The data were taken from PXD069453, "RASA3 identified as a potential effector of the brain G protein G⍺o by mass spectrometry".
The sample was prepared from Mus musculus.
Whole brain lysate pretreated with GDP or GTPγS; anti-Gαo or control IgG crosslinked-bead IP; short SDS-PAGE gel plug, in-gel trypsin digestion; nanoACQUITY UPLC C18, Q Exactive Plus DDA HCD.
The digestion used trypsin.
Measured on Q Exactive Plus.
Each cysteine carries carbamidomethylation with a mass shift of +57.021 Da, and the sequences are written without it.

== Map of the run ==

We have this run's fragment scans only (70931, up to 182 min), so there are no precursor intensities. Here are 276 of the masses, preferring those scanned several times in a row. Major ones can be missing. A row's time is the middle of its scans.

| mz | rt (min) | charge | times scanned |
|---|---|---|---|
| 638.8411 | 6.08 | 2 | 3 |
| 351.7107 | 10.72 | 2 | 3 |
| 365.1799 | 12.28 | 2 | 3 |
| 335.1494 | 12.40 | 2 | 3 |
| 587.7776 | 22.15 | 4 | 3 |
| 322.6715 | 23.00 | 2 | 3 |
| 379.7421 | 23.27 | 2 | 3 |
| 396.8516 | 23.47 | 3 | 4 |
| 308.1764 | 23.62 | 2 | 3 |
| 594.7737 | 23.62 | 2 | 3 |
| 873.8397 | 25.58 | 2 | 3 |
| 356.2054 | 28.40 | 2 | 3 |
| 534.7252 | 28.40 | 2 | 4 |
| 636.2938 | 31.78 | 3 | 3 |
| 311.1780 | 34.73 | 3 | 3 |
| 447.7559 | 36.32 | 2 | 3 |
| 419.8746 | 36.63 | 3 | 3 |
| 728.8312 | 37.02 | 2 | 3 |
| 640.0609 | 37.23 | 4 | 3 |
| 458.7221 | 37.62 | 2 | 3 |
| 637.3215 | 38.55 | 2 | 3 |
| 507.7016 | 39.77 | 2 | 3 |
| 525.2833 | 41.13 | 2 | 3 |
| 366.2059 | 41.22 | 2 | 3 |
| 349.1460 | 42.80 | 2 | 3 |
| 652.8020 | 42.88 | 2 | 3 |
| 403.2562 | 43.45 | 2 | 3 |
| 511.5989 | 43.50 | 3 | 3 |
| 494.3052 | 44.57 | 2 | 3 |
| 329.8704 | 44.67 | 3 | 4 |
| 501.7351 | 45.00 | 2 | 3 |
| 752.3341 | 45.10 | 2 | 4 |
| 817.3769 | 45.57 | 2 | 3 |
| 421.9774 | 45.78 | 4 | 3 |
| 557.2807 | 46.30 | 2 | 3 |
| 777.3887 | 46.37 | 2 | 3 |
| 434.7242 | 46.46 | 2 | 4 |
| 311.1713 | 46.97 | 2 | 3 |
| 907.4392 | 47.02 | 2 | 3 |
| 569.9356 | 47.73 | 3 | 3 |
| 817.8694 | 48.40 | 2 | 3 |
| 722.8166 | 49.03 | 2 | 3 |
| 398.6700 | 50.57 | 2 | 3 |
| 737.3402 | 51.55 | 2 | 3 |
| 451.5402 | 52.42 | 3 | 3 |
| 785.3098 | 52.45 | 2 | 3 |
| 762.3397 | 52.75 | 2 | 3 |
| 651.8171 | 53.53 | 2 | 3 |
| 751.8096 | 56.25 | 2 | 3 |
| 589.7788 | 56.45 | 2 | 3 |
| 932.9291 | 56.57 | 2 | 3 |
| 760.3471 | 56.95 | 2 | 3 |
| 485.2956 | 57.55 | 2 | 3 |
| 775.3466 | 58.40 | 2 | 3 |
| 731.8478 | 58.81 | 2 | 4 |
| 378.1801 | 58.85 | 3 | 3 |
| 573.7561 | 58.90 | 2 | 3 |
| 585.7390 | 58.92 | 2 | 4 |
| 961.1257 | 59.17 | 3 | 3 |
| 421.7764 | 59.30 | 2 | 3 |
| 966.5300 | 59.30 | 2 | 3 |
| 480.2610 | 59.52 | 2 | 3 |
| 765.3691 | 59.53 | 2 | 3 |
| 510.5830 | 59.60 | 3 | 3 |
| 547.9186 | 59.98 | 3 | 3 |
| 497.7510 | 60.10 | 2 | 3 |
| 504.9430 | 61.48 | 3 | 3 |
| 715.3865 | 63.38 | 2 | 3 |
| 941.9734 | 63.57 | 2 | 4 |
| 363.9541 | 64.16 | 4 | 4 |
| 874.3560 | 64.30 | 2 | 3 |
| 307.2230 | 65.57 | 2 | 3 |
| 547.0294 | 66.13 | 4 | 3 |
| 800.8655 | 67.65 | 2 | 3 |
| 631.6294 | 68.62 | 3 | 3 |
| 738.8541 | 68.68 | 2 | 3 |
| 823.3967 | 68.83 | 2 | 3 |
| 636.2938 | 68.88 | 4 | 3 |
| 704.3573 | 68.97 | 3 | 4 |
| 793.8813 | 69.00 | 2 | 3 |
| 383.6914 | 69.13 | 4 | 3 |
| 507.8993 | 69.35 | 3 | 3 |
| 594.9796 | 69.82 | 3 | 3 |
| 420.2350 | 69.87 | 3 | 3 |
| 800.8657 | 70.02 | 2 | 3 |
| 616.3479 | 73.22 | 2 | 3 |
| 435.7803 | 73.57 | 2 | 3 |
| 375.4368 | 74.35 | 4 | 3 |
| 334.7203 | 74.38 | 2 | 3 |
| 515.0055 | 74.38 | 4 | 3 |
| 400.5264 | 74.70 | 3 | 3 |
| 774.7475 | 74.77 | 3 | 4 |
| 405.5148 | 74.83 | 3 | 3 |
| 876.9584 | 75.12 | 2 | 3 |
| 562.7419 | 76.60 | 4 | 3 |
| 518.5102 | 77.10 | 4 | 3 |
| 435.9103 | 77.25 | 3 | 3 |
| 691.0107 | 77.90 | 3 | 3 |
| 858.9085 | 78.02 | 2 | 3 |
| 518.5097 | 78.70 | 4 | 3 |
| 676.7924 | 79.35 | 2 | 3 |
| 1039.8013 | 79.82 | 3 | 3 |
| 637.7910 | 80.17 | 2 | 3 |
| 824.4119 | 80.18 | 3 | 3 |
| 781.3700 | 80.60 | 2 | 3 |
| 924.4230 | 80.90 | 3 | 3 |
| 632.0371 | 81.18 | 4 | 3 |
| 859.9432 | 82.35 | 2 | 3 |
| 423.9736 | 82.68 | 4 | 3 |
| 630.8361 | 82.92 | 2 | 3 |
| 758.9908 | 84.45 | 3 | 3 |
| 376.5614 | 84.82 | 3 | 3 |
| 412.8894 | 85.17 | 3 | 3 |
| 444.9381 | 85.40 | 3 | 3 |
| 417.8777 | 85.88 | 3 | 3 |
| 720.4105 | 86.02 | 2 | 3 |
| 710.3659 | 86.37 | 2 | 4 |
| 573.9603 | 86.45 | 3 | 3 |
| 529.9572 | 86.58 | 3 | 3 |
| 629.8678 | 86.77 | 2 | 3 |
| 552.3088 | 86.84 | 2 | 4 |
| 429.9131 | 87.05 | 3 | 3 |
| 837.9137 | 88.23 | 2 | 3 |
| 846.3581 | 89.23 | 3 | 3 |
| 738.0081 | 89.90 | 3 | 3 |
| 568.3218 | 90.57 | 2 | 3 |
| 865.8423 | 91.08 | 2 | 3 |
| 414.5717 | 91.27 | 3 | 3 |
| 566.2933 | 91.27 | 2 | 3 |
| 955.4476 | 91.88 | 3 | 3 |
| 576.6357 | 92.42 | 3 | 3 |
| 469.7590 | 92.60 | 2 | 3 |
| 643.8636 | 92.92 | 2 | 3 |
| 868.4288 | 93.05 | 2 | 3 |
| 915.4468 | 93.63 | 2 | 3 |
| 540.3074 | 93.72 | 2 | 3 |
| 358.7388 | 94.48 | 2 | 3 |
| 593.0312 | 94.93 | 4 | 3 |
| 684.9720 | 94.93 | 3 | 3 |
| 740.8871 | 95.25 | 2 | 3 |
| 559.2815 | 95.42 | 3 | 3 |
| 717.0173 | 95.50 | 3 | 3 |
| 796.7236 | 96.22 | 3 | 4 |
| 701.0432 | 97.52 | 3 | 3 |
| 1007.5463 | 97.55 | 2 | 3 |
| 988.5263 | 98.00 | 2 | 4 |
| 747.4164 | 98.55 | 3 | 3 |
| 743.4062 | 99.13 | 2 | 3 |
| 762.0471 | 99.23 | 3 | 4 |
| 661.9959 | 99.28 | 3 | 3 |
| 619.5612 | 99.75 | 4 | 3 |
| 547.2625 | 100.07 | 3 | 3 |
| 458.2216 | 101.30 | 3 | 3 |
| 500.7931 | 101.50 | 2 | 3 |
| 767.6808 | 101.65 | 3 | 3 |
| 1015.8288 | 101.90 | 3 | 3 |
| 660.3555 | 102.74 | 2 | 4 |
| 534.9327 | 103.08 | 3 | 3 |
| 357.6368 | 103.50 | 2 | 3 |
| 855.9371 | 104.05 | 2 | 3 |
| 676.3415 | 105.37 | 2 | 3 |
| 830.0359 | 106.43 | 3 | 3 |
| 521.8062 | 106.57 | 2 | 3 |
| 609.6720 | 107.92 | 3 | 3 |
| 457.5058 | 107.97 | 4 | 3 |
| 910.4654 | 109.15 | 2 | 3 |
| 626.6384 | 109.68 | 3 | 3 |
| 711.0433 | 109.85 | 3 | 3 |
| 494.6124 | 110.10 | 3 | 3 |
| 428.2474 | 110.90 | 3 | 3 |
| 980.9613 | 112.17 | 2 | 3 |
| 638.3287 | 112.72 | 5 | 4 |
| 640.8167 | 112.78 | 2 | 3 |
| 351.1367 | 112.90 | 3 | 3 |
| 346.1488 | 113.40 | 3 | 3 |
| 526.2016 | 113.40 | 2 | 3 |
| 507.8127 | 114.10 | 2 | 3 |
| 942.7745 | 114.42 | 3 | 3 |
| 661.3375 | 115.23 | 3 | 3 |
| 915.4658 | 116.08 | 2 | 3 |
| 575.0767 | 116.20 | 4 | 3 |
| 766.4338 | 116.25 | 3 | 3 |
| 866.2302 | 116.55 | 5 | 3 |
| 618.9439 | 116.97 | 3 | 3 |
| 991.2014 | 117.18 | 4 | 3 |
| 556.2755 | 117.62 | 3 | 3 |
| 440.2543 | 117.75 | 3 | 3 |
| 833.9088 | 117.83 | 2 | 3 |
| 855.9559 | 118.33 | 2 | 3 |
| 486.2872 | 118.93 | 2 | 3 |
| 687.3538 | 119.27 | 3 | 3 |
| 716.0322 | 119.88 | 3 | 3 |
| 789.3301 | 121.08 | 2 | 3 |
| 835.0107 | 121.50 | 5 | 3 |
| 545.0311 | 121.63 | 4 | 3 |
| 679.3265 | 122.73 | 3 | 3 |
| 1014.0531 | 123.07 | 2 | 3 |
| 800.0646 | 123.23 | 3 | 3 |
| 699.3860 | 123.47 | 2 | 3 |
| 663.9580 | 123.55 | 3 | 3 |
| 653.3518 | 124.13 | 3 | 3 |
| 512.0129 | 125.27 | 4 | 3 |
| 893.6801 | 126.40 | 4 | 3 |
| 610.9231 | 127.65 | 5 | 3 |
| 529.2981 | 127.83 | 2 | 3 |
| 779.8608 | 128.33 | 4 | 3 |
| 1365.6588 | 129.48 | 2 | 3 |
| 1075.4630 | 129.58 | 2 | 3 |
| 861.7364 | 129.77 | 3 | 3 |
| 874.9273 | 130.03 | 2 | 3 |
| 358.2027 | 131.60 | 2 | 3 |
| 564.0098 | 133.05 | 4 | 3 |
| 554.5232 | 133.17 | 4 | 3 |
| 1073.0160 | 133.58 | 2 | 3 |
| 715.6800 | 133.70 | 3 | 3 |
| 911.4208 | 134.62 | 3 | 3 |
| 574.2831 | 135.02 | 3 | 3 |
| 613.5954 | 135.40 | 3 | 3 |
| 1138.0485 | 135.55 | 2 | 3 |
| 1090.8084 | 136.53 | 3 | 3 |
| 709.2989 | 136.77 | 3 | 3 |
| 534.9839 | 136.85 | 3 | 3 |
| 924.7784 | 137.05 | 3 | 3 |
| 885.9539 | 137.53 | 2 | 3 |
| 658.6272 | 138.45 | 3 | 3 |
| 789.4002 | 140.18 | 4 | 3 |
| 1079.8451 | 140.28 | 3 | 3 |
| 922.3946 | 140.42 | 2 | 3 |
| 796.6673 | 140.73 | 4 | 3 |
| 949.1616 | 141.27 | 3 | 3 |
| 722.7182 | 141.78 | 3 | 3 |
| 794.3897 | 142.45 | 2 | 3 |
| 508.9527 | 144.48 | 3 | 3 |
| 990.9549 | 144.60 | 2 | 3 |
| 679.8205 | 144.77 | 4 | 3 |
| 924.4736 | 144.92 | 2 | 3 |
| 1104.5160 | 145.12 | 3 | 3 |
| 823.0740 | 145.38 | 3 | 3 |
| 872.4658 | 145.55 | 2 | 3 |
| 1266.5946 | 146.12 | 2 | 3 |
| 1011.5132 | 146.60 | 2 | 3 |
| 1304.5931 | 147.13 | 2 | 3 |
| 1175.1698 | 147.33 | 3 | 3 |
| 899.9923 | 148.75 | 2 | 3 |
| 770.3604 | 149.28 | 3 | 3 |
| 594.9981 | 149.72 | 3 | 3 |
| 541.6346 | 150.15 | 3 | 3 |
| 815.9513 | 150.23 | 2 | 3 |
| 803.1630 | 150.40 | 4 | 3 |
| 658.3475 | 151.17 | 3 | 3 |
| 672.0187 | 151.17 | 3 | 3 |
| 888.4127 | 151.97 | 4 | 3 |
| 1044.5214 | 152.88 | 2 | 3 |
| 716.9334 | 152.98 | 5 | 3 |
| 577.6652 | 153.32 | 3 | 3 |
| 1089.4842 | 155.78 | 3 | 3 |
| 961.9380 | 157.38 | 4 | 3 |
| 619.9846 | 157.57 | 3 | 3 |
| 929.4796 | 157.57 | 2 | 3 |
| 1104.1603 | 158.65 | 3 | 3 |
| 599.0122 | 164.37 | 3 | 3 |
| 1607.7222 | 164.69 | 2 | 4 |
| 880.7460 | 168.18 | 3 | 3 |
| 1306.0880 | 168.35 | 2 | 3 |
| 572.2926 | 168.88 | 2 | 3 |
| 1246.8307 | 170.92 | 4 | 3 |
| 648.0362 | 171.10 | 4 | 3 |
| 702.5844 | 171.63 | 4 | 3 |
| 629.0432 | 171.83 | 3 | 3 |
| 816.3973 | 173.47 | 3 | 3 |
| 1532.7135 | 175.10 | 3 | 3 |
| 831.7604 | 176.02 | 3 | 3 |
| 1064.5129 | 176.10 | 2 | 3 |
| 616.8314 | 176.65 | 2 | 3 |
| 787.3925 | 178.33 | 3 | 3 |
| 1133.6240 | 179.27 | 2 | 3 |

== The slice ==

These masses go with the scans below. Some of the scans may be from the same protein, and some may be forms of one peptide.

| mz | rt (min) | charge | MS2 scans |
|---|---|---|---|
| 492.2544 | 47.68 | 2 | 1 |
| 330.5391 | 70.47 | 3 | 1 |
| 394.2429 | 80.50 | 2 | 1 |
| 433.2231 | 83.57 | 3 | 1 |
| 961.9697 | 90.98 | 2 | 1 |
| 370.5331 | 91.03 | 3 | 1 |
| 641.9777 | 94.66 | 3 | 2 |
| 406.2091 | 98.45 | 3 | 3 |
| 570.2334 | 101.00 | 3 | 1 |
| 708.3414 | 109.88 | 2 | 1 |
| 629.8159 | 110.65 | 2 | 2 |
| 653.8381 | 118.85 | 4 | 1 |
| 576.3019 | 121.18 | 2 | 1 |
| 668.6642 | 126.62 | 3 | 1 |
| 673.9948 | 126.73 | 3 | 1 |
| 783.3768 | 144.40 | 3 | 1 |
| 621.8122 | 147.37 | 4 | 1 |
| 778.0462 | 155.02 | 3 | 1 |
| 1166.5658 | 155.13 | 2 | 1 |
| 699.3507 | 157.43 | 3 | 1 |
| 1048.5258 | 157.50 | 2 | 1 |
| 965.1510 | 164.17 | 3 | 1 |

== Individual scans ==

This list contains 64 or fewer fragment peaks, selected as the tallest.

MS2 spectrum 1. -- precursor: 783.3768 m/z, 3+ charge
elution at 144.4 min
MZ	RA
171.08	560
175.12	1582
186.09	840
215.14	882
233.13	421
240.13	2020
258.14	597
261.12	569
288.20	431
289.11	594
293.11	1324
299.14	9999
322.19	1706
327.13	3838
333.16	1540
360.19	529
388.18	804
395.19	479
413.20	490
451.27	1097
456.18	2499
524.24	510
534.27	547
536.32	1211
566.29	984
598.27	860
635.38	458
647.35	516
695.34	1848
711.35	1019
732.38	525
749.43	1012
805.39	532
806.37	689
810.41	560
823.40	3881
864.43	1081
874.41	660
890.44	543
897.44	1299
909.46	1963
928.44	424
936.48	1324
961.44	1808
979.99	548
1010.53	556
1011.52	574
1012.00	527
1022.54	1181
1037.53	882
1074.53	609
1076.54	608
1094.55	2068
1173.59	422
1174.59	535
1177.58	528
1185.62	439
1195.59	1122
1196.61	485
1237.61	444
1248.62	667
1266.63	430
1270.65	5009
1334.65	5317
Rank 1: YYEISTEKPYLSYLM[Oxidation]EFR, probability 0.99
Peaks accounted for:
175.12 → y1
299.14 → a2
322.19 → y2
327.13 → b2
456.18 → b3
534.27 → y4-CH4SO
598.27 → y4
647.35 → y5-CH4SO
711.35 → y5
810.41 → y6-CH4SO
874.41 → y6
890.44 → y14++
897.44 → y7-CH4SO
961.44 → y7
1010.53 → y8-CH4SO
1074.53 → y8
1173.59 → y9-CH4SO
1174.59 → y9-CH4SO 13C
1237.61 → y9
1270.65 → y10-CH4SO
1334.65 → y10
Probably co-isolated: NAFACFDEEATGTIQEDYLR (3+), giving b2 186.09, y2 288.20, b3 333.16, y4 566.29, y5 695.34, y6 823.40, y7 936.48, y8 1037.53, y9 1094.55, y10 1195.59, y11 1266.63

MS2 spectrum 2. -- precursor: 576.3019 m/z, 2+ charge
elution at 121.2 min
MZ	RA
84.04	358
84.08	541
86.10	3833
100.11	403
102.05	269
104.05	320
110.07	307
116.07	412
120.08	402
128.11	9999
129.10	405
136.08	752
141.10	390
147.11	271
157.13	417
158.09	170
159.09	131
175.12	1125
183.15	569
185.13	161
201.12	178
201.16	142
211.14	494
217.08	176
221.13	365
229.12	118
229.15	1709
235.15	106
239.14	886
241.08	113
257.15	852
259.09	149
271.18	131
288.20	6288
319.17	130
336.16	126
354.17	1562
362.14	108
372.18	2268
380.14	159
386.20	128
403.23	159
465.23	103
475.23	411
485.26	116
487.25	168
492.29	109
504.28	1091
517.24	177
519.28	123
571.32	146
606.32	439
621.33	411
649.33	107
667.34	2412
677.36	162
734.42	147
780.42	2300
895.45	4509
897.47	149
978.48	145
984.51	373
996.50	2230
Rank 1: [Acetyl]-ITDLYTDLR, probability 0.90
Peaks accounted for:
86.10 → imm L/I
128.11 → a1
136.08 → imm Y
158.09 → y1-NH3
175.12 → y1
201.12 → int. DL-CO
217.08 → int. TD
229.12 → int. DL
229.15 → a2
239.14 → b2-H2O
257.15 → b2
271.18 → y2-NH3
288.20 → y2
354.17 → b3-H2O
362.14 → int. YTD-H2O
372.18 → b3
380.14 → int. YTD
386.20 → y3-NH3
403.23 → y3
485.26 → b4
487.25 → y4-NH3
504.28 → y4
649.33 → y5-H2O
667.34 → y5
780.42 → y6
895.45 → y7
978.48 → y8-H2O
996.50 → y8

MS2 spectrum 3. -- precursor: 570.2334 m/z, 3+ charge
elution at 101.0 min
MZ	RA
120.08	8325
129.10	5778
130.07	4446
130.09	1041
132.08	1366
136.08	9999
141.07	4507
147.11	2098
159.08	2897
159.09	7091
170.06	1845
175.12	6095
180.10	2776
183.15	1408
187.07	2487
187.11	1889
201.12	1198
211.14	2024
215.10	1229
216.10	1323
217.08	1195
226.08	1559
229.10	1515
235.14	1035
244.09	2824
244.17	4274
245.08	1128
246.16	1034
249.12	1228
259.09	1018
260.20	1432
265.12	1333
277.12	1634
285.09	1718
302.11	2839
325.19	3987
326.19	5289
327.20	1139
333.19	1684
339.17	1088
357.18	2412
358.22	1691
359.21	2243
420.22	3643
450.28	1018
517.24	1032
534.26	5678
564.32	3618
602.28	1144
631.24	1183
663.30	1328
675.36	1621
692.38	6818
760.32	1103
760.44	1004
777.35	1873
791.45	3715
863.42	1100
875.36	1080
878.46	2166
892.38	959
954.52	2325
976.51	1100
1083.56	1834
Rank 1: WDVDDWDNENSSAR, probability 0.99
Peaks accounted for:
159.09 → imm W
175.12 → y1
246.16 → y2
302.11 → b2
333.19 → y3
420.22 → y4
517.24 → y5-NH3
534.26 → y5
631.24 → b5
663.30 → y6
760.32 → y7-NH3
777.35 → y7
892.38 → y8

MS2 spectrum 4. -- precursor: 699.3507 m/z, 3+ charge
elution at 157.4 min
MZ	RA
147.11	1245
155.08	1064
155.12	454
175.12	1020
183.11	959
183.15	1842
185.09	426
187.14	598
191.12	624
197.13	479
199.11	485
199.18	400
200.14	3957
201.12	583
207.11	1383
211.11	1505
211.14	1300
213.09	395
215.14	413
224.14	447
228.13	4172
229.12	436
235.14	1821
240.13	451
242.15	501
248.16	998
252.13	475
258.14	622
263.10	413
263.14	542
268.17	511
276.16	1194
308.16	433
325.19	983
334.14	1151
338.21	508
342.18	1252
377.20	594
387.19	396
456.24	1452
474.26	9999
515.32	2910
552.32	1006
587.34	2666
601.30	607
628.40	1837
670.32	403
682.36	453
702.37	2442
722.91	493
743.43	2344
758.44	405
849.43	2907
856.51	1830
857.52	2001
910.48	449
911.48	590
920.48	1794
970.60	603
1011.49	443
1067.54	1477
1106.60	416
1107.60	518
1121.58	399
Rank 1: NLNPIFNESFAFDIPTEK, probability 0.99
Peaks accounted for:
147.11 → y1
183.15 → int. PI-CO
199.11 → int. PT
200.14 → a2
211.11 → b2-NH3
211.14 → int. PI
228.13 → b2
229.12 → y4-NH3++
258.14 → y2-H2O
263.10 → int. FD
276.16 → y2
325.19 → int. LNP
334.14 → int. AFD
342.18 → b3
377.20 → y3
456.24 → y4-H2O
474.26 → y4
552.32 → b5
587.34 → y5
601.30 → int. PIFNE
682.36 → b6-NH3
702.37 → y6
849.43 → y7
920.48 → y8
1011.49 → b9-H2O
1067.54 → y9

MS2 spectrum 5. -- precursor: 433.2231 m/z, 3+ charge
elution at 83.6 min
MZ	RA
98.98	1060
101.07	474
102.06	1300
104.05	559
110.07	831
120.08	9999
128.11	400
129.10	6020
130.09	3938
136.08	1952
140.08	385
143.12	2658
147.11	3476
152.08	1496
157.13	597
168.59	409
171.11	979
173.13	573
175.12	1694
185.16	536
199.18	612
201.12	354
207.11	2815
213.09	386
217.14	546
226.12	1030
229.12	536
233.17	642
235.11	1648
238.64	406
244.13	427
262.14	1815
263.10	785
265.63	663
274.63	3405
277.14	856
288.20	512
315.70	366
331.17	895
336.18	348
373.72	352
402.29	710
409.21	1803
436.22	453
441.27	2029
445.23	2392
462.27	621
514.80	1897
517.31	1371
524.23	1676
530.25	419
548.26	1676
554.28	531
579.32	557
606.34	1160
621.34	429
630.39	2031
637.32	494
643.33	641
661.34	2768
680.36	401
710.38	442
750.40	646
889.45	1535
Rank 1: [Acetyl]-HRPDLIDFDK, probability 0.85
Peaks accounted for:
110.07 → imm H
120.08 → imm F
129.10 → y1-H2O
130.09 → y1-NH3
147.11 → y1
152.08 → a1
168.59 → b2++
201.12 → int. DL-CO
213.09 → int. PD
229.12 → int. DL
235.11 → int. DF-CO
244.13 → y2-H2O
262.14 → y2
263.10 → int. DF
265.63 → b4-H2O++
274.63 → b4++
331.17 → b5++
336.18 → b2
409.21 → y3
436.22 → b7-H2O++
445.23 → b7++
524.23 → y4
530.25 → b4-H2O
548.26 → b4
554.28 → int. PDLID
637.32 → y5
643.33 → b5-H2O
661.34 → b5
750.40 → y6
889.45 → b7

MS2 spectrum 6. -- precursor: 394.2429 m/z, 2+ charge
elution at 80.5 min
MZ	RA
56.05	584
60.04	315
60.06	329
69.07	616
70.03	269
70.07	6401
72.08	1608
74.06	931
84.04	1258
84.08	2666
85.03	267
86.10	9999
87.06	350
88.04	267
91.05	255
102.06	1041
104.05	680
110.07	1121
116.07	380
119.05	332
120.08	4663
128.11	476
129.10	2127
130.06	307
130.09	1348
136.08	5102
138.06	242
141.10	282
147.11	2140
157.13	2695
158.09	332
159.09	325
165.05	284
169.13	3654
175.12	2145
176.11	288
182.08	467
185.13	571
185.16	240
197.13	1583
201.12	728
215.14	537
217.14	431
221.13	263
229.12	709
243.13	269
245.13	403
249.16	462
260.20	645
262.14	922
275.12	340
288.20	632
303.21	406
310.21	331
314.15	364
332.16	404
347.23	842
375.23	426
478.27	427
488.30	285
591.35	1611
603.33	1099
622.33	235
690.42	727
Rank 1: PVLMSLK, probability 0.99
Peaks accounted for:
60.04 → imm S
70.07 → imm P
72.08 → imm V
84.08 → imm K-NH3
86.10 → imm L/I
104.05 → imm M
129.10 → y1-H2O
130.09 → y1-NH3
147.11 → y1
169.13 → a2
197.13 → b2
201.12 → int. SL
217.14 → int. LM-CO
245.13 → int. LM
260.20 → y2
310.21 → b3
314.15 → int. LMS-H2O
332.16 → int. LMS
347.23 → y3
478.27 → y4
591.35 → y5
690.42 → y6

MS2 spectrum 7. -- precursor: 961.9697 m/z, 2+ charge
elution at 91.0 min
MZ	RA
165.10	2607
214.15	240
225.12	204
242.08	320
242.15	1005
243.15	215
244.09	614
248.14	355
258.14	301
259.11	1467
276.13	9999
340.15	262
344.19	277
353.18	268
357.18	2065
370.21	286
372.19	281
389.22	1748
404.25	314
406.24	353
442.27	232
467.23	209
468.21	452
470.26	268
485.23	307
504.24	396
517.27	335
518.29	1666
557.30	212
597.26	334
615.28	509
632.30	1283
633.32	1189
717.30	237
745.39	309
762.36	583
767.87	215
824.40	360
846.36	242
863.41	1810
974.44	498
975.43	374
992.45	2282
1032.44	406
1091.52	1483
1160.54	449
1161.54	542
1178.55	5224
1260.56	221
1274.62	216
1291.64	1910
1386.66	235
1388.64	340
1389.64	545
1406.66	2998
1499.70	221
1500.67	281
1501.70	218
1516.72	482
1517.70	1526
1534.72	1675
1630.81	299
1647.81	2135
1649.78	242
Rank 1: FQIQDISVETEDNKEK, probability 0.99
Peaks accounted for:
214.15 → int. QI-CO
242.15 → int. QI
243.15 → int. NK
244.09 → int. QD
248.14 → a2
258.14 → y2-H2O
259.11 → b2-NH3
276.13 → b2
357.18 → int. IQD
370.21 → int. QIQ
372.19 → b3-NH3
389.22 → b3
404.25 → y3
470.26 → int. IQDI
485.23 → int. QIQD
517.27 → b4
518.29 → y4
615.28 → b5-NH3
632.30 → b5
633.32 → y5
745.39 → b6
762.36 → y6
767.87 → y13++
824.40 → b14++
863.41 → y7
974.44 → y8-H2O
975.43 → y8-NH3
992.45 → y8
1091.52 → y9
1160.54 → y10-H2O
1161.54 → y10-H2O 13C
1178.55 → y10
1274.62 → y11-NH3
1291.64 → y11
1389.64 → y12-NH3
1406.66 → y12
1516.72 → y13-H2O
1517.70 → y13-NH3
1534.72 → y13

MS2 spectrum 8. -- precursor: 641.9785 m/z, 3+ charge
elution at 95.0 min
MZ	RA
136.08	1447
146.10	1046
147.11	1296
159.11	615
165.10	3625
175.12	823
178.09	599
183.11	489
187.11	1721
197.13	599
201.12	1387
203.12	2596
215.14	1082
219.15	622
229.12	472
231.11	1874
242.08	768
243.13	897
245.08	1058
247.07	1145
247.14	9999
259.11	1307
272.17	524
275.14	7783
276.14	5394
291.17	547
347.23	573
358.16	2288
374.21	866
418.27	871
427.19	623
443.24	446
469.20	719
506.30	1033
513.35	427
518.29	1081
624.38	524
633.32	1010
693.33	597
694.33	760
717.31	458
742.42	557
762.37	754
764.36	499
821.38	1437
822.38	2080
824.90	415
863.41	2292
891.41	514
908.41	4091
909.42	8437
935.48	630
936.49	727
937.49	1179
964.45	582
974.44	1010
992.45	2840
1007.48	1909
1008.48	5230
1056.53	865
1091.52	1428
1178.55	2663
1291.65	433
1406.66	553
Against scan 7, this peptide measures about 0.99 Da heavier. Recurring here: that scan's y5, y6, y7, y8, y9, y10, y11 and y12. Moved by the same mass, divided by the ion's charge: that scan's b14++ to 824.90.
Rank 1: FQIQ[Deamidated]DISVETEDNKEK, probability 0.90
Peaks accounted for:
147.11 → y1
259.11 → b2-NH3
276.14 → b2
358.16 → int. IQ[Deamidated]D
518.29 → y4
633.32 → y5
762.37 → y6
824.90 → b14++
863.41 → y7
974.44 → y8-H2O
992.45 → y8
1091.52 → y9
1178.55 → y10
1291.65 → y11
1406.66 → y12

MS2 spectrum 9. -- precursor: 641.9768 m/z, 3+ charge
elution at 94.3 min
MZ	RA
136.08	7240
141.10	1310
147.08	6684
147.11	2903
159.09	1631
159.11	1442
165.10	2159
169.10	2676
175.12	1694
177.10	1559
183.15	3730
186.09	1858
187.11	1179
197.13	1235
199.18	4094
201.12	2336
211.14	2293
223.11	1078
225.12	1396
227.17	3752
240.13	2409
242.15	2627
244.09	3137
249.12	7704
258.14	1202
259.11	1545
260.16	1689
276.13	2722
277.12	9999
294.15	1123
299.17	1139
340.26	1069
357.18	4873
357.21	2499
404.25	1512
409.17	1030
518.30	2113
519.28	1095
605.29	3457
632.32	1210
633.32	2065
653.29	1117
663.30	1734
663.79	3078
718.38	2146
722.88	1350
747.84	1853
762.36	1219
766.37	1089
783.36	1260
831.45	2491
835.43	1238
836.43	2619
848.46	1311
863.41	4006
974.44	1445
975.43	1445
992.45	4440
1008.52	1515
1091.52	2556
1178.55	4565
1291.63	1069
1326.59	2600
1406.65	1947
Same precursor as scan 8. A modification may sit on another residue here, which would move the fragments between the two sites. Recurring here: that scan's y4, y5, y6, y7, y8, y9, y10 and y11.
Rank 1: FQ[Deamidated]IQDISVETEDNKEK, probability 0.75; FQIQ[Deamidated]DISVETEDNKEK, probability 0.15
Too few site-determining ions to place the modification firmly.
Peaks accounted for, assuming the first:
147.11 → y1
249.12 → a2
258.14 → y2-H2O
259.11 → b2-H2O
277.12 → b2
357.18 → int. IQD
404.25 → y3
518.30 → y4
633.32 → y5
762.36 → y6
863.41 → y7
974.44 → y8-H2O
975.43 → y8-H2O 13C
992.45 → y8
1091.52 → y9
1178.55 → y10
1291.63 → y11

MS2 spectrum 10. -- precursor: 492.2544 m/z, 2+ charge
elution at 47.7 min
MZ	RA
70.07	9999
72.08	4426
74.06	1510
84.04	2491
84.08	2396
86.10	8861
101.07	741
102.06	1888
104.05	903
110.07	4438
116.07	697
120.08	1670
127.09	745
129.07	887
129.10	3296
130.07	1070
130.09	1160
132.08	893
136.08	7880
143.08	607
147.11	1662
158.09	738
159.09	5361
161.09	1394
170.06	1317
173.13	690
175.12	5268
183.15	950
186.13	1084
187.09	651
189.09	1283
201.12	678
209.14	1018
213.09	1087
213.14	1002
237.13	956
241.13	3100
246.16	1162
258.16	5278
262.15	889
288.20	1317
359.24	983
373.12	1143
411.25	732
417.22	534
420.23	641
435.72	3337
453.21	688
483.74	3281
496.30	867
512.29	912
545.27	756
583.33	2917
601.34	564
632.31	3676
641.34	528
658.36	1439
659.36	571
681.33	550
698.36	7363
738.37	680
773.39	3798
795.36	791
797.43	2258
Rank 1: WVN[Deamidated]SHLAR, probability 0.99
Peaks accounted for:
72.08 → imm V
86.10 → imm L/I
110.07 → imm H
158.09 → y1-NH3
159.09 → imm W
175.12 → y1
246.16 → y2
258.16 → a2
359.24 → y3
453.21 → int. N[Deamidated]SHL
483.74 → p-NH3++
496.30 → y4
583.33 → y5
681.33 → y6-NH3
698.36 → y6
797.43 → y7

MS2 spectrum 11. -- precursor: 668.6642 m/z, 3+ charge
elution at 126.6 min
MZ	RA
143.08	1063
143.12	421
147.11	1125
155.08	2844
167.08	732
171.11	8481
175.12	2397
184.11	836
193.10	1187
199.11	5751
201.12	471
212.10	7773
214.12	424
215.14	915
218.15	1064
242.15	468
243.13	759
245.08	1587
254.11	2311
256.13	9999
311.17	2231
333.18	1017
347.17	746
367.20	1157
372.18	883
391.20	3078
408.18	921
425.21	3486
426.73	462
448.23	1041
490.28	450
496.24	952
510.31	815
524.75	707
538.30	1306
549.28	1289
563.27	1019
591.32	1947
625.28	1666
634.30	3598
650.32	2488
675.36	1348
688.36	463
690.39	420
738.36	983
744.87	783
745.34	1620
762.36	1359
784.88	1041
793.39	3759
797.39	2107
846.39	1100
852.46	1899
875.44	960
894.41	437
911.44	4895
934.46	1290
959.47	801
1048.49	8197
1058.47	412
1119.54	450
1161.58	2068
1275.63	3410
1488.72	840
Rank 1: [Delta:H(2)C(2)]-TAGYPNVNIHNFTTSWR, probability 0.85
Peaks accounted for:
171.11 → a2
175.12 → y1
184.11 → int. PN-CO
199.11 → b2
212.10 → int. PN
214.12 → int. NV
256.13 → b3
311.17 → int. PNV
425.21 → int. PNVN
448.23 → y3
524.75 → y8++
538.30 → int. PNVNI
549.28 → y4
650.32 → y5
675.36 → int. PNVNIH
744.87 → y12++
784.88 → y13-NH3++
793.39 → y13++
797.39 → y6
894.41 → y7-NH3
911.44 → y7
1048.49 → y8
1161.58 → y9
1275.63 → y10
1488.72 → y12

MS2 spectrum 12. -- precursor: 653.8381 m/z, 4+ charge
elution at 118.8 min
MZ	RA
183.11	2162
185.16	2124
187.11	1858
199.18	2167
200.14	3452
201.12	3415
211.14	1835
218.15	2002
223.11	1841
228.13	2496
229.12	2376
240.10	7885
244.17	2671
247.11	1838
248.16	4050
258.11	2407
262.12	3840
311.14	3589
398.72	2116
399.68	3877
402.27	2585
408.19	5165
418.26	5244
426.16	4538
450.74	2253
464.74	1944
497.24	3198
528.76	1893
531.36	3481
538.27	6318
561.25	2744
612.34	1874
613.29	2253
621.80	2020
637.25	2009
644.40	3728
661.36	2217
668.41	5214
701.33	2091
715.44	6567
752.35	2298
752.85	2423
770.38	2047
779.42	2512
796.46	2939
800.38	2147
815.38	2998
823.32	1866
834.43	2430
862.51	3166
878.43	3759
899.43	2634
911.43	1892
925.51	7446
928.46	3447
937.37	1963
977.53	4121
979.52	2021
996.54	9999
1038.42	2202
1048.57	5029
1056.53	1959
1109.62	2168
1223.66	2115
Rank 1: KSNAHYNLQN[Deamidated]AFNLAEQHLGLTK, probability 0.85
Peaks accounted for:
200.14 → int. NL-CO
201.12 → y4-NH3++
228.13 → int. NL
240.10 → int. EQ-H2O
248.16 → y2
258.11 → int. EQ
262.12 → int. FN
399.68 → b7-NH3++
408.19 → b7++
418.26 → y4
464.74 → b8++
528.76 → b9++
531.36 → y5
538.27 → b5
612.34 → y11++
613.29 → b11-NH3++
621.80 → b11++
668.41 → y6
701.33 → b6
752.35 → b13++
752.85 → b13++ 13C
796.46 → y7
800.38 → b14-NH3++
815.38 → b7
834.43 → y15-NH3++
911.43 → b8-NH3
925.51 → y8
928.46 → b8
979.52 → y9-NH3
996.54 → y9
1056.53 → b9
1109.62 → y10
1223.66 → y11

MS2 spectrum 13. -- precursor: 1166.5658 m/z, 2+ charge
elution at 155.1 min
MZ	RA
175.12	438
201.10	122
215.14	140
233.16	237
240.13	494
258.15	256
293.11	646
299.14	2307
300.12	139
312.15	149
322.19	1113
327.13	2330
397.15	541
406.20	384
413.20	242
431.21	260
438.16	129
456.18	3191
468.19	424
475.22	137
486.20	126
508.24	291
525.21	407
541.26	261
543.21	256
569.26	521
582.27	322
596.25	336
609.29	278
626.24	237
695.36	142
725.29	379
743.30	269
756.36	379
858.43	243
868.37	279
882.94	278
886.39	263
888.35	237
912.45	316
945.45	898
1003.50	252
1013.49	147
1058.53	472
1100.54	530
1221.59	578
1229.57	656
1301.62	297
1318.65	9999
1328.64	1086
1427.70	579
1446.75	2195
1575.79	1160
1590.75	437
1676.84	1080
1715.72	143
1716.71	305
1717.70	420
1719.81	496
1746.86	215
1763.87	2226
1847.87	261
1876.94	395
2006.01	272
Relative to scan 1, this peptide measures about 15.99 Da lighter. The peaks in common include scan 1's b2, b3, y1 and y2. Moved by the same mass: that scan's y4 to 582.27, y5 to 695.36, y6 to 858.43, y7 to 945.45, y8 to 1058.53.
Rank 1: YYEISTEKPYLSYLMEFR, probability 0.99
Peaks accounted for:
175.12 → y1
240.13 → int. EK-H2O
258.15 → int. EK
293.11 → int. YE
299.14 → a2
322.19 → y2
327.13 → b2
406.20 → int. YEI
431.21 → int. EIST
438.16 → b3-H2O
456.18 → b3
541.26 → a4
569.26 → b4
582.27 → y4
695.36 → y5
858.43 → y6
868.37 → b7-H2O
886.39 → b7
945.45 → y7
1003.50 → y16++
1058.53 → y8
1221.59 → y9
1301.62 → y10-NH3
1318.65 → y10
1446.75 → y11
1575.79 → y12
1676.84 → y13
1746.86 → y14-NH3
1763.87 → y14
1876.94 → y15
2006.01 → y16

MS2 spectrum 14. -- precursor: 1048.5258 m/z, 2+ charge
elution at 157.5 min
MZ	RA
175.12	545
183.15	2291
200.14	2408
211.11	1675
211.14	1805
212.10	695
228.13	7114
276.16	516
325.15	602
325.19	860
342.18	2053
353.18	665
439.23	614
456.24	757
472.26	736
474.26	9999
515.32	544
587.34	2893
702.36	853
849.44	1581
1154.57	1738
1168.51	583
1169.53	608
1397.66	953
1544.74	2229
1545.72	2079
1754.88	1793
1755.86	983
Same neutral mass as scan 4, in a different charge state and at about the same time. Recurring here: scan 4's b2, b3, y2, y4, y5, y6 and y7.
Rank 1: NLNPIFNESFAFDIPTEK, probability 0.90
Peaks accounted for:
183.15 → int. PI-CO
200.14 → a2
211.11 → b2-NH3
211.14 → int. PI
212.10 → int. NP
228.13 → b2
276.16 → y2
325.15 → b3-NH3
325.19 → int. LNP
342.18 → b3
439.23 → b4
456.24 → y4-H2O
472.26 → int. NPIF
474.26 → y4
587.34 → y5
702.36 → y6
849.44 → y7
1154.57 → y10
1397.66 → y12
1544.74 → y13
1754.88 → y15

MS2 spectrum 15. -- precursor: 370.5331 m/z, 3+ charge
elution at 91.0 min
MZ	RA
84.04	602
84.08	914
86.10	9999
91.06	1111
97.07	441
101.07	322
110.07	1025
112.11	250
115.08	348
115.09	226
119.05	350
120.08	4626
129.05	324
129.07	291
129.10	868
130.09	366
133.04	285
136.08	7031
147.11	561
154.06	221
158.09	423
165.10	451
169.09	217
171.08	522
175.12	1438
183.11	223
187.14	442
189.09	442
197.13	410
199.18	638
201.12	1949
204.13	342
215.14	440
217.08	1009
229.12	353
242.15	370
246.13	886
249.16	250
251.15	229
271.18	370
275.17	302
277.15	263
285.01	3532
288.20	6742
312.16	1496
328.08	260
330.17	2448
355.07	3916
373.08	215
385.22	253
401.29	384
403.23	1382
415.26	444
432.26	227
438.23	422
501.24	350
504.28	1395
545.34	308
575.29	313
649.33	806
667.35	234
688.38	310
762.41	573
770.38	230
Against scan 2, this peptide measures about 42.01 Da lighter. Recurring here: scan 2's y1, y2, y3, y4 and y5. Moved by the same mass: scan 2's b2 to 215.14, b3 to 330.17.
Rank 1: ITDLYTDLR, probability 0.99
Peaks accounted for:
86.10 → imm L/I
136.08 → imm Y
158.09 → y1-NH3
175.12 → y1
187.14 → a2
189.09 → int. TD-CO
197.13 → b2-H2O
201.12 → int. DL-CO
215.14 → b2
217.08 → int. TD
229.12 → int. DL
249.16 → int. LY-CO
271.18 → y2-NH3
277.15 → int. LY
288.20 → y2
312.16 → b3-H2O
330.17 → b3
385.22 → y3-H2O
403.23 → y3
504.28 → y4
649.33 → y5-H2O
667.35 → y5
762.41 → y6-H2O

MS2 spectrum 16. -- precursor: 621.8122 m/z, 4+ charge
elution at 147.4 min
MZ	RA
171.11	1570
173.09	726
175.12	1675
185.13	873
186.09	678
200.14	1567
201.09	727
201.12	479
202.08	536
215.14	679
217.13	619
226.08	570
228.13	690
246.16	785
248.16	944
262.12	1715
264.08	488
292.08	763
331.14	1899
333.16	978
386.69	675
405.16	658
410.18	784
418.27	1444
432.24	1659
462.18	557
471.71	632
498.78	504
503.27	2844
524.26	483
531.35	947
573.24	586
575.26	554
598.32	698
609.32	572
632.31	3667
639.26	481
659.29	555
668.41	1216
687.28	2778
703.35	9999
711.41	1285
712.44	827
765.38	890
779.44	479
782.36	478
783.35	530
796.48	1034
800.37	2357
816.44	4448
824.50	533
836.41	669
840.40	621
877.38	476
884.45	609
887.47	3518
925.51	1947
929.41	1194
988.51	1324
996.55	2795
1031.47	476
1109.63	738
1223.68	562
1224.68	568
Against scan 12, the neutral mass is about 128.10 Da lighter. Shared peaks include scan 12's y2, y4, y5, y6, y8, y9, y10 and y11. Moved by the same mass: scan 12's b5 to 410.18 (b4 here), b6 to 573.24 (b5 here), b7 to 687.28 (b6 here), b8 to 800.37 (b7 here).
Rank 1: SNAHYNLQ[Deamidated]NAFNLAEQHLGLTK, probability 0.70; SNAHYNLQN[Deamidated]AFNLAEQHLGLTK, probability 0.20; SNAHYNLQNAFN[Deamidated]LAEQHLGLTK, probability 0.05
Too few site-determining ions to place the modification firmly.
Peaks accounted for, assuming the first:
201.12 → y4-NH3++
202.08 → b2
248.16 → y2
333.16 → int. NAF
410.18 → b4
418.27 → y4
498.78 → y9++
531.35 → y5
573.24 → b5
659.29 → a6
668.41 → y6
687.28 → b6
779.44 → y7-NH3
782.36 → b7-H2O
783.35 → b7-NH3
800.37 → b7
925.51 → y8
929.41 → b8
996.55 → y9
1109.63 → y10
1223.68 → y11
1224.68 → y11 13C

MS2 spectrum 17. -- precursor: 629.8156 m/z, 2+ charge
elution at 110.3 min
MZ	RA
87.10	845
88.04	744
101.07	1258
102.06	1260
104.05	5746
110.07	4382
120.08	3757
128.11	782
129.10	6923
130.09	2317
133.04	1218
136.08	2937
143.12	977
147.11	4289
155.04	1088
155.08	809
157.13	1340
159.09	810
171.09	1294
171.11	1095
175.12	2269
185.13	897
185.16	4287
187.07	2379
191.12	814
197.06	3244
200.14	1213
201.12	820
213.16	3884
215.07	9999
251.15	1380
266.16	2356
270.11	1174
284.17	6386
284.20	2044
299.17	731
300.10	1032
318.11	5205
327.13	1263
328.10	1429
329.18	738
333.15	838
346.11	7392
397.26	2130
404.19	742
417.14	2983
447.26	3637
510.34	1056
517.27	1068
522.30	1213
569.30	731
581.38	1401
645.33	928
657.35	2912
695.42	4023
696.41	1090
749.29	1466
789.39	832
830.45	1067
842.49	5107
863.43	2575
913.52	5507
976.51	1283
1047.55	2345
Rank 1: [Acetyl]-DGMAFNALIHK, probability 0.80
Peaks accounted for:
88.04 → imm D
104.05 → imm M
110.07 → imm H
120.08 → imm F
129.10 → y1-H2O
130.09 → y1-NH3
147.11 → y1
157.13 → int. AL-CO
185.13 → int. AL
187.07 → a2
197.06 → b2-H2O
215.07 → b2
251.15 → int. IH
266.16 → y2-H2O
284.17 → y2
299.17 → int. NAL
318.11 → a3
328.10 → b3-H2O
333.15 → int. AFN
346.11 → b3
397.26 → y3
404.19 → int. AFNA
417.14 → b4
510.34 → y4
581.38 → y5
695.42 → y6
749.29 → b7
842.49 → y7
913.52 → y8

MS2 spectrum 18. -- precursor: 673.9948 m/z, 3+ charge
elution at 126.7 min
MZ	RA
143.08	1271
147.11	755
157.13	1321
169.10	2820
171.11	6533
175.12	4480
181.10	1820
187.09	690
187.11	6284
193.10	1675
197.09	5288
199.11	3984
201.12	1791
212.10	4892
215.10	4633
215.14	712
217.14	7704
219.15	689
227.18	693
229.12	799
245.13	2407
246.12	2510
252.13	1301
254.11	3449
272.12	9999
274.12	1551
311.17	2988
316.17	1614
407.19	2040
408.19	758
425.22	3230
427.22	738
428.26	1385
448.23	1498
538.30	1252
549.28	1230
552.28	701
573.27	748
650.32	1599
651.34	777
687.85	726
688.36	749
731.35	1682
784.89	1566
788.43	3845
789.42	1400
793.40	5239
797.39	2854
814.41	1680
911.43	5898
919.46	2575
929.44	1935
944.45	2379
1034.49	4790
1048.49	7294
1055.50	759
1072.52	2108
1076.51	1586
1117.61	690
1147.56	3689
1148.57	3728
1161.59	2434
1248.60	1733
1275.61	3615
Relative to scan 11, the neutral mass is about 15.99 Da heavier. The peaks in common include scan 11's y3, y4, y5, y6, y7, y8, y10 and y13++. Moved by the same mass: scan 11's b2 to 215.10, b3 to 272.12.
Rank 1: [Acetyl]-TAGYPNVNIHNFTTSWR, probability 0.85
Peaks accounted for:
175.12 → y1
187.11 → a2
197.09 → b2-H2O
212.10 → int. PN
215.10 → b2
246.12 → int. SW-CO
254.11 → b3-H2O
272.12 → b3
274.12 → int. SW
311.17 → int. PNV
425.22 → int. PNVN
448.23 → y3
538.30 → int. PNVNI
549.28 → y4
650.32 → y5
687.85 → y11++
784.89 → y13-NH3++
793.40 → y13++
797.39 → y6
911.43 → y7
1048.49 → y8
1275.61 → y10

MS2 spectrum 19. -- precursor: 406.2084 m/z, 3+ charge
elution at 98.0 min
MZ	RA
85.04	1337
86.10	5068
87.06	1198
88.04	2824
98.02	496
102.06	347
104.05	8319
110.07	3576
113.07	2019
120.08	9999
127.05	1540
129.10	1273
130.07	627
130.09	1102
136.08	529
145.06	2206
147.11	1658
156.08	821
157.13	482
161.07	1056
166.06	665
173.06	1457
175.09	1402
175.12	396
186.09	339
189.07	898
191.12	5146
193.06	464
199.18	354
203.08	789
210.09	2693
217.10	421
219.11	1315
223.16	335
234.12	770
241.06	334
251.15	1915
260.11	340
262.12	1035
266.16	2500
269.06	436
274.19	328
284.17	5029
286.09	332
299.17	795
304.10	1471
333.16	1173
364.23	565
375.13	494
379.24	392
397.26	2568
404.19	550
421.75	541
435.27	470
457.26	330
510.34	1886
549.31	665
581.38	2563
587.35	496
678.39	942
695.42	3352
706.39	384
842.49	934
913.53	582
Rank 1: DGMAFNALIHK, probability 0.99
Peaks accounted for:
86.10 → imm L/I
87.06 → imm N
88.04 → a1
104.05 → imm M
110.07 → imm H
120.08 → imm F
129.10 → y1-H2O
130.09 → y1-NH3
145.06 → a2
147.11 → y1
161.07 → int. GM-CO
173.06 → b2
175.09 → int. MA-CO
186.09 → int. NA
189.07 → int. GM
191.12 → int. AF-CO
203.08 → int. MA
219.11 → int. AF
223.16 → int. IH-CO
234.12 → int. FN-CO
251.15 → int. IH
260.11 → int. GMA
262.12 → int. FN
266.16 → y2-H2O
284.17 → y2
286.09 → b3-H2O
299.17 → int. NAL
304.10 → b3
333.16 → int. AFN
364.23 → int. LIH
375.13 → b4
379.24 → y3-H2O
397.26 → y3
404.19 → int. AFNA
421.75 → y7++
435.27 → int. ALIH
457.26 → y8++
510.34 → y4
581.38 → y5
678.39 → y6-NH3
695.42 → y6
842.49 → y7
913.53 → y8

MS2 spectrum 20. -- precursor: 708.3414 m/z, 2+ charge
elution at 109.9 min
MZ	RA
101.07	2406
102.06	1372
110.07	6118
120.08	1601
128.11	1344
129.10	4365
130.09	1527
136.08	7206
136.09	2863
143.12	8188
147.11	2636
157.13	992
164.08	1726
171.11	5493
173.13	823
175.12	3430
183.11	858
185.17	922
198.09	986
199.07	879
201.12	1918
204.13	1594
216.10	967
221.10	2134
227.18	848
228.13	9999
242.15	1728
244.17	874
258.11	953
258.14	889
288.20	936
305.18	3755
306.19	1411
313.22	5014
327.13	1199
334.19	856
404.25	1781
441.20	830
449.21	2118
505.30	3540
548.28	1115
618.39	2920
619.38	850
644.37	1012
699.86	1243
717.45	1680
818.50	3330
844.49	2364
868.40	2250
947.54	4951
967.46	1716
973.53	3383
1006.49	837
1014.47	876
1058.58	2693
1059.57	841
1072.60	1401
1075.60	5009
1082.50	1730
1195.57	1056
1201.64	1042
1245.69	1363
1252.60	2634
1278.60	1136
Rank 1: [Delta:H(2)C(2)]-HGLDVSACEVFR, probability 0.80
Peaks accounted for:
102.06 → imm E
110.07 → imm H
120.08 → imm F
136.09 → a1
164.08 → b1
175.12 → y1
221.10 → b2
258.14 → int. VSA
306.19 → a3
334.19 → b3
449.21 → b4
548.28 → b5
868.40 → y7
967.46 → y8
1082.50 → y9
1195.57 → y10
1252.60 → y11

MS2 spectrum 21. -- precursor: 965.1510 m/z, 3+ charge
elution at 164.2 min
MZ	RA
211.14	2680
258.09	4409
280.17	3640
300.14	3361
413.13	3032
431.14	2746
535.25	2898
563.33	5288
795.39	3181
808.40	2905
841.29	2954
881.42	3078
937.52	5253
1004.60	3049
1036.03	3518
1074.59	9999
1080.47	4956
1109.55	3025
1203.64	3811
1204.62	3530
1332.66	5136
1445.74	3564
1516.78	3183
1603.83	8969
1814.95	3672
Rank 1: LPGTSGYFPCPLSALEEHNFLFQLR, probability 0.99
Peaks accounted for:
211.14 → b2
258.09 → int. PC
563.33 → y4
937.52 → y7
1036.03 → y17++
1074.59 → y8
1080.47 → b10
1109.55 → y18++
1203.64 → y9
1332.66 → y10
1445.74 → y11
1516.78 → y12
1603.83 → y13

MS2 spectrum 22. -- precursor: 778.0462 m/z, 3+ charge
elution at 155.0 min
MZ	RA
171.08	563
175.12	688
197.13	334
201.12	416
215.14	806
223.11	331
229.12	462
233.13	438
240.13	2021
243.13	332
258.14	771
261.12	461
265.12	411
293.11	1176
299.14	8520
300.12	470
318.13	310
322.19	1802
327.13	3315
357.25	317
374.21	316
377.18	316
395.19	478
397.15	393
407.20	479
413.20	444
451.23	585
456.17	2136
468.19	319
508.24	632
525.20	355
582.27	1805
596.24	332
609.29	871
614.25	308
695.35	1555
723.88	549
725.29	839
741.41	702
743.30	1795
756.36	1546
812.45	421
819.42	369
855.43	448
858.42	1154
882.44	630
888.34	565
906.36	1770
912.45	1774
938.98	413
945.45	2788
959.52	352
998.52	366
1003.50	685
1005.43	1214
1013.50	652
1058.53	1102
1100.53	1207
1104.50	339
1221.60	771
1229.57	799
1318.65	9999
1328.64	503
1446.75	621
The same neutral mass as scan 13, at another charge and at about the same time. Shared peaks include scan 13's y5, y6, y7, y8, y9, y10, y11 and y16++.
Rank 1: YYEISTEKPYLSYLMEFR, probability 0.99
Peaks accounted for:
175.12 → y1
201.12 → int. IS
215.14 → int. EI-CO
233.13 → int. PY-CO
240.13 → int. EK-H2O
243.13 → int. EI
258.14 → int. EK
261.12 → int. PY
265.12 → int. YE-CO
293.11 → int. YE
299.14 → a2
300.12 → int. STE-H2O
318.13 → int. STE
322.19 → y2
327.13 → b2
374.21 → int. PYL
451.23 → y3
456.17 → b3
582.27 → y4
695.35 → y5
723.88 → y11++
858.42 → y6
882.44 → y14++
938.98 → y15++
945.45 → y7
1003.50 → y16++
1058.53 → y8
1221.60 → y9
1318.65 → y10
1446.75 → y11

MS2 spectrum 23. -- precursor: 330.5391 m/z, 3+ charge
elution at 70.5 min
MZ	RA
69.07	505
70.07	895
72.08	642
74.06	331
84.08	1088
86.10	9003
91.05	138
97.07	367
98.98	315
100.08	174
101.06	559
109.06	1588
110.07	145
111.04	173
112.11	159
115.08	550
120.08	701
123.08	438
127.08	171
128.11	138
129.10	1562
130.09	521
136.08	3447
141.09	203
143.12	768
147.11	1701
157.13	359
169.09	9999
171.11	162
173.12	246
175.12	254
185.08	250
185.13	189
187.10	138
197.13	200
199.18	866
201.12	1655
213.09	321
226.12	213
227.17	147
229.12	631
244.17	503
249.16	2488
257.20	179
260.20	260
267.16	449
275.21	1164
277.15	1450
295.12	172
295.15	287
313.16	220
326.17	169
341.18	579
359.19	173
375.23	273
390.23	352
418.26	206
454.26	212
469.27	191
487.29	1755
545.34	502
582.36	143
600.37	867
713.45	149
Rank 1: IYLLPDKK, probability 0.99
Peaks accounted for:
70.07 → imm P
74.06 → y1++
84.08 → imm K-NH3
86.10 → imm L/I
129.10 → y1-H2O
130.09 → y1-NH3
136.08 → imm Y
147.11 → y1
199.18 → int. LL-CO
213.09 → int. PD
227.17 → int. LL
249.16 → a2
257.20 → y2-H2O
275.21 → y2
277.15 → b2
326.17 → int. LPD
341.18 → int. PDK
390.23 → b3
454.26 → int. LPDK
469.27 → y4-H2O
487.29 → y4
582.36 → b5-H2O
600.37 → b5
713.45 → y6

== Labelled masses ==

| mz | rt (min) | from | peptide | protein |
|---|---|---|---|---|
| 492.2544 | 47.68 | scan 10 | WVN[Deamidated]SHLAR | Sptbn1 (or a close relative) |
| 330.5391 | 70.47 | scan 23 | IYLLPDKK | Syt7 |
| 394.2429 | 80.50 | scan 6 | PVLMSLK | Coro2b |
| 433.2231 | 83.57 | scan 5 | [Acetyl]-HRPDLIDFDK | Sptbn1 (or a close relative) |
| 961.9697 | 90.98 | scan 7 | FQIQDISVETEDNKEK | Sptbn1 |
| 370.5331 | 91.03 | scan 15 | ITDLYTDLR | Sptbn1 |
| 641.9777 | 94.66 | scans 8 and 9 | FQIQ[Deamidated]DISVETEDNKEK | Sptbn1 |
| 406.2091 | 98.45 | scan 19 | DGMAFNALIHK | Sptbn1 |
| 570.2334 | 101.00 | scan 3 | WDVDDWDNENSSAR | Sptbn1 |
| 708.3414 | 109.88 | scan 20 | [Delta:H(2)C(2)]-HGLDVSACEVFR (uncertain) | Coro2b, if the peptide is right |
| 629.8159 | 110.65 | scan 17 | [Acetyl]-DGMAFNALIHK (uncertain) | Sptbn1, if the peptide is right |
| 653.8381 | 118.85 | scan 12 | KSNAHYNLQN[Deamidated]AFNLAEQHLGLTK | Sptbn1 |
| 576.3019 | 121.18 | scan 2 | [Acetyl]-ITDLYTDLR | Sptbn1 |
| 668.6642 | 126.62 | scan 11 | [Delta:H(2)C(2)]-TAGYPNVNIHNFTTSWR | Sptbn1 |
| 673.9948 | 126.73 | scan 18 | [Acetyl]-TAGYPNVNIHNFTTSWR | Sptbn1 |
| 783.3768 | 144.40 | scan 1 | YYEISTEKPYLSYLM[Oxidation]EFR | Coro2b |
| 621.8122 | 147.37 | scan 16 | SNAHYNLQ[Deamidated]NAFNLAEQHLGLTK (site uncertain) | Sptbn1 |
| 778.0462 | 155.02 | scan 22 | YYEISTEKPYLSYLMEFR | Coro2b |
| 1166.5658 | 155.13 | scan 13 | YYEISTEKPYLSYLMEFR | Coro2b |
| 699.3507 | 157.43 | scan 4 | NLNPIFNESFAFDIPTEK | Syt7 |
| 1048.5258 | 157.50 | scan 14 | NLNPIFNESFAFDIPTEK | Syt7 |
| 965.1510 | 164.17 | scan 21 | LPGTSGYFPCPLSALEEHNFLFQLR | Trappc14 |

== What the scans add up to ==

- Scans 1, 6, 13 and 22: 2 peptides of Coronin-2B (Coro2b, Q8BH44). These scans cover residues 297-314 and 392-398 of its 480 residues. Scan 20 may belong here too.
- Scans 2, 3, 5, 7, 8, 9, 10, 11, 12, 15, 16, 18 and 19: 9 peptides of Spectrin beta chain, non-erythrocytic 1 (Sptbn1, Q62261). These scans cover residues 25-38, 63-70, 75-83, 157-172, 187-224 and 227-249 of its 2363 residues. 2 of the peptides could also come from a close relative. Scan 17 may belong here too.
- Scans 4, 14 and 23: 2 peptides of Synaptotagmin-7 (Syt7, Q9R0N7). These scans cover residues 177-184 and 328-345 of its 403 residues.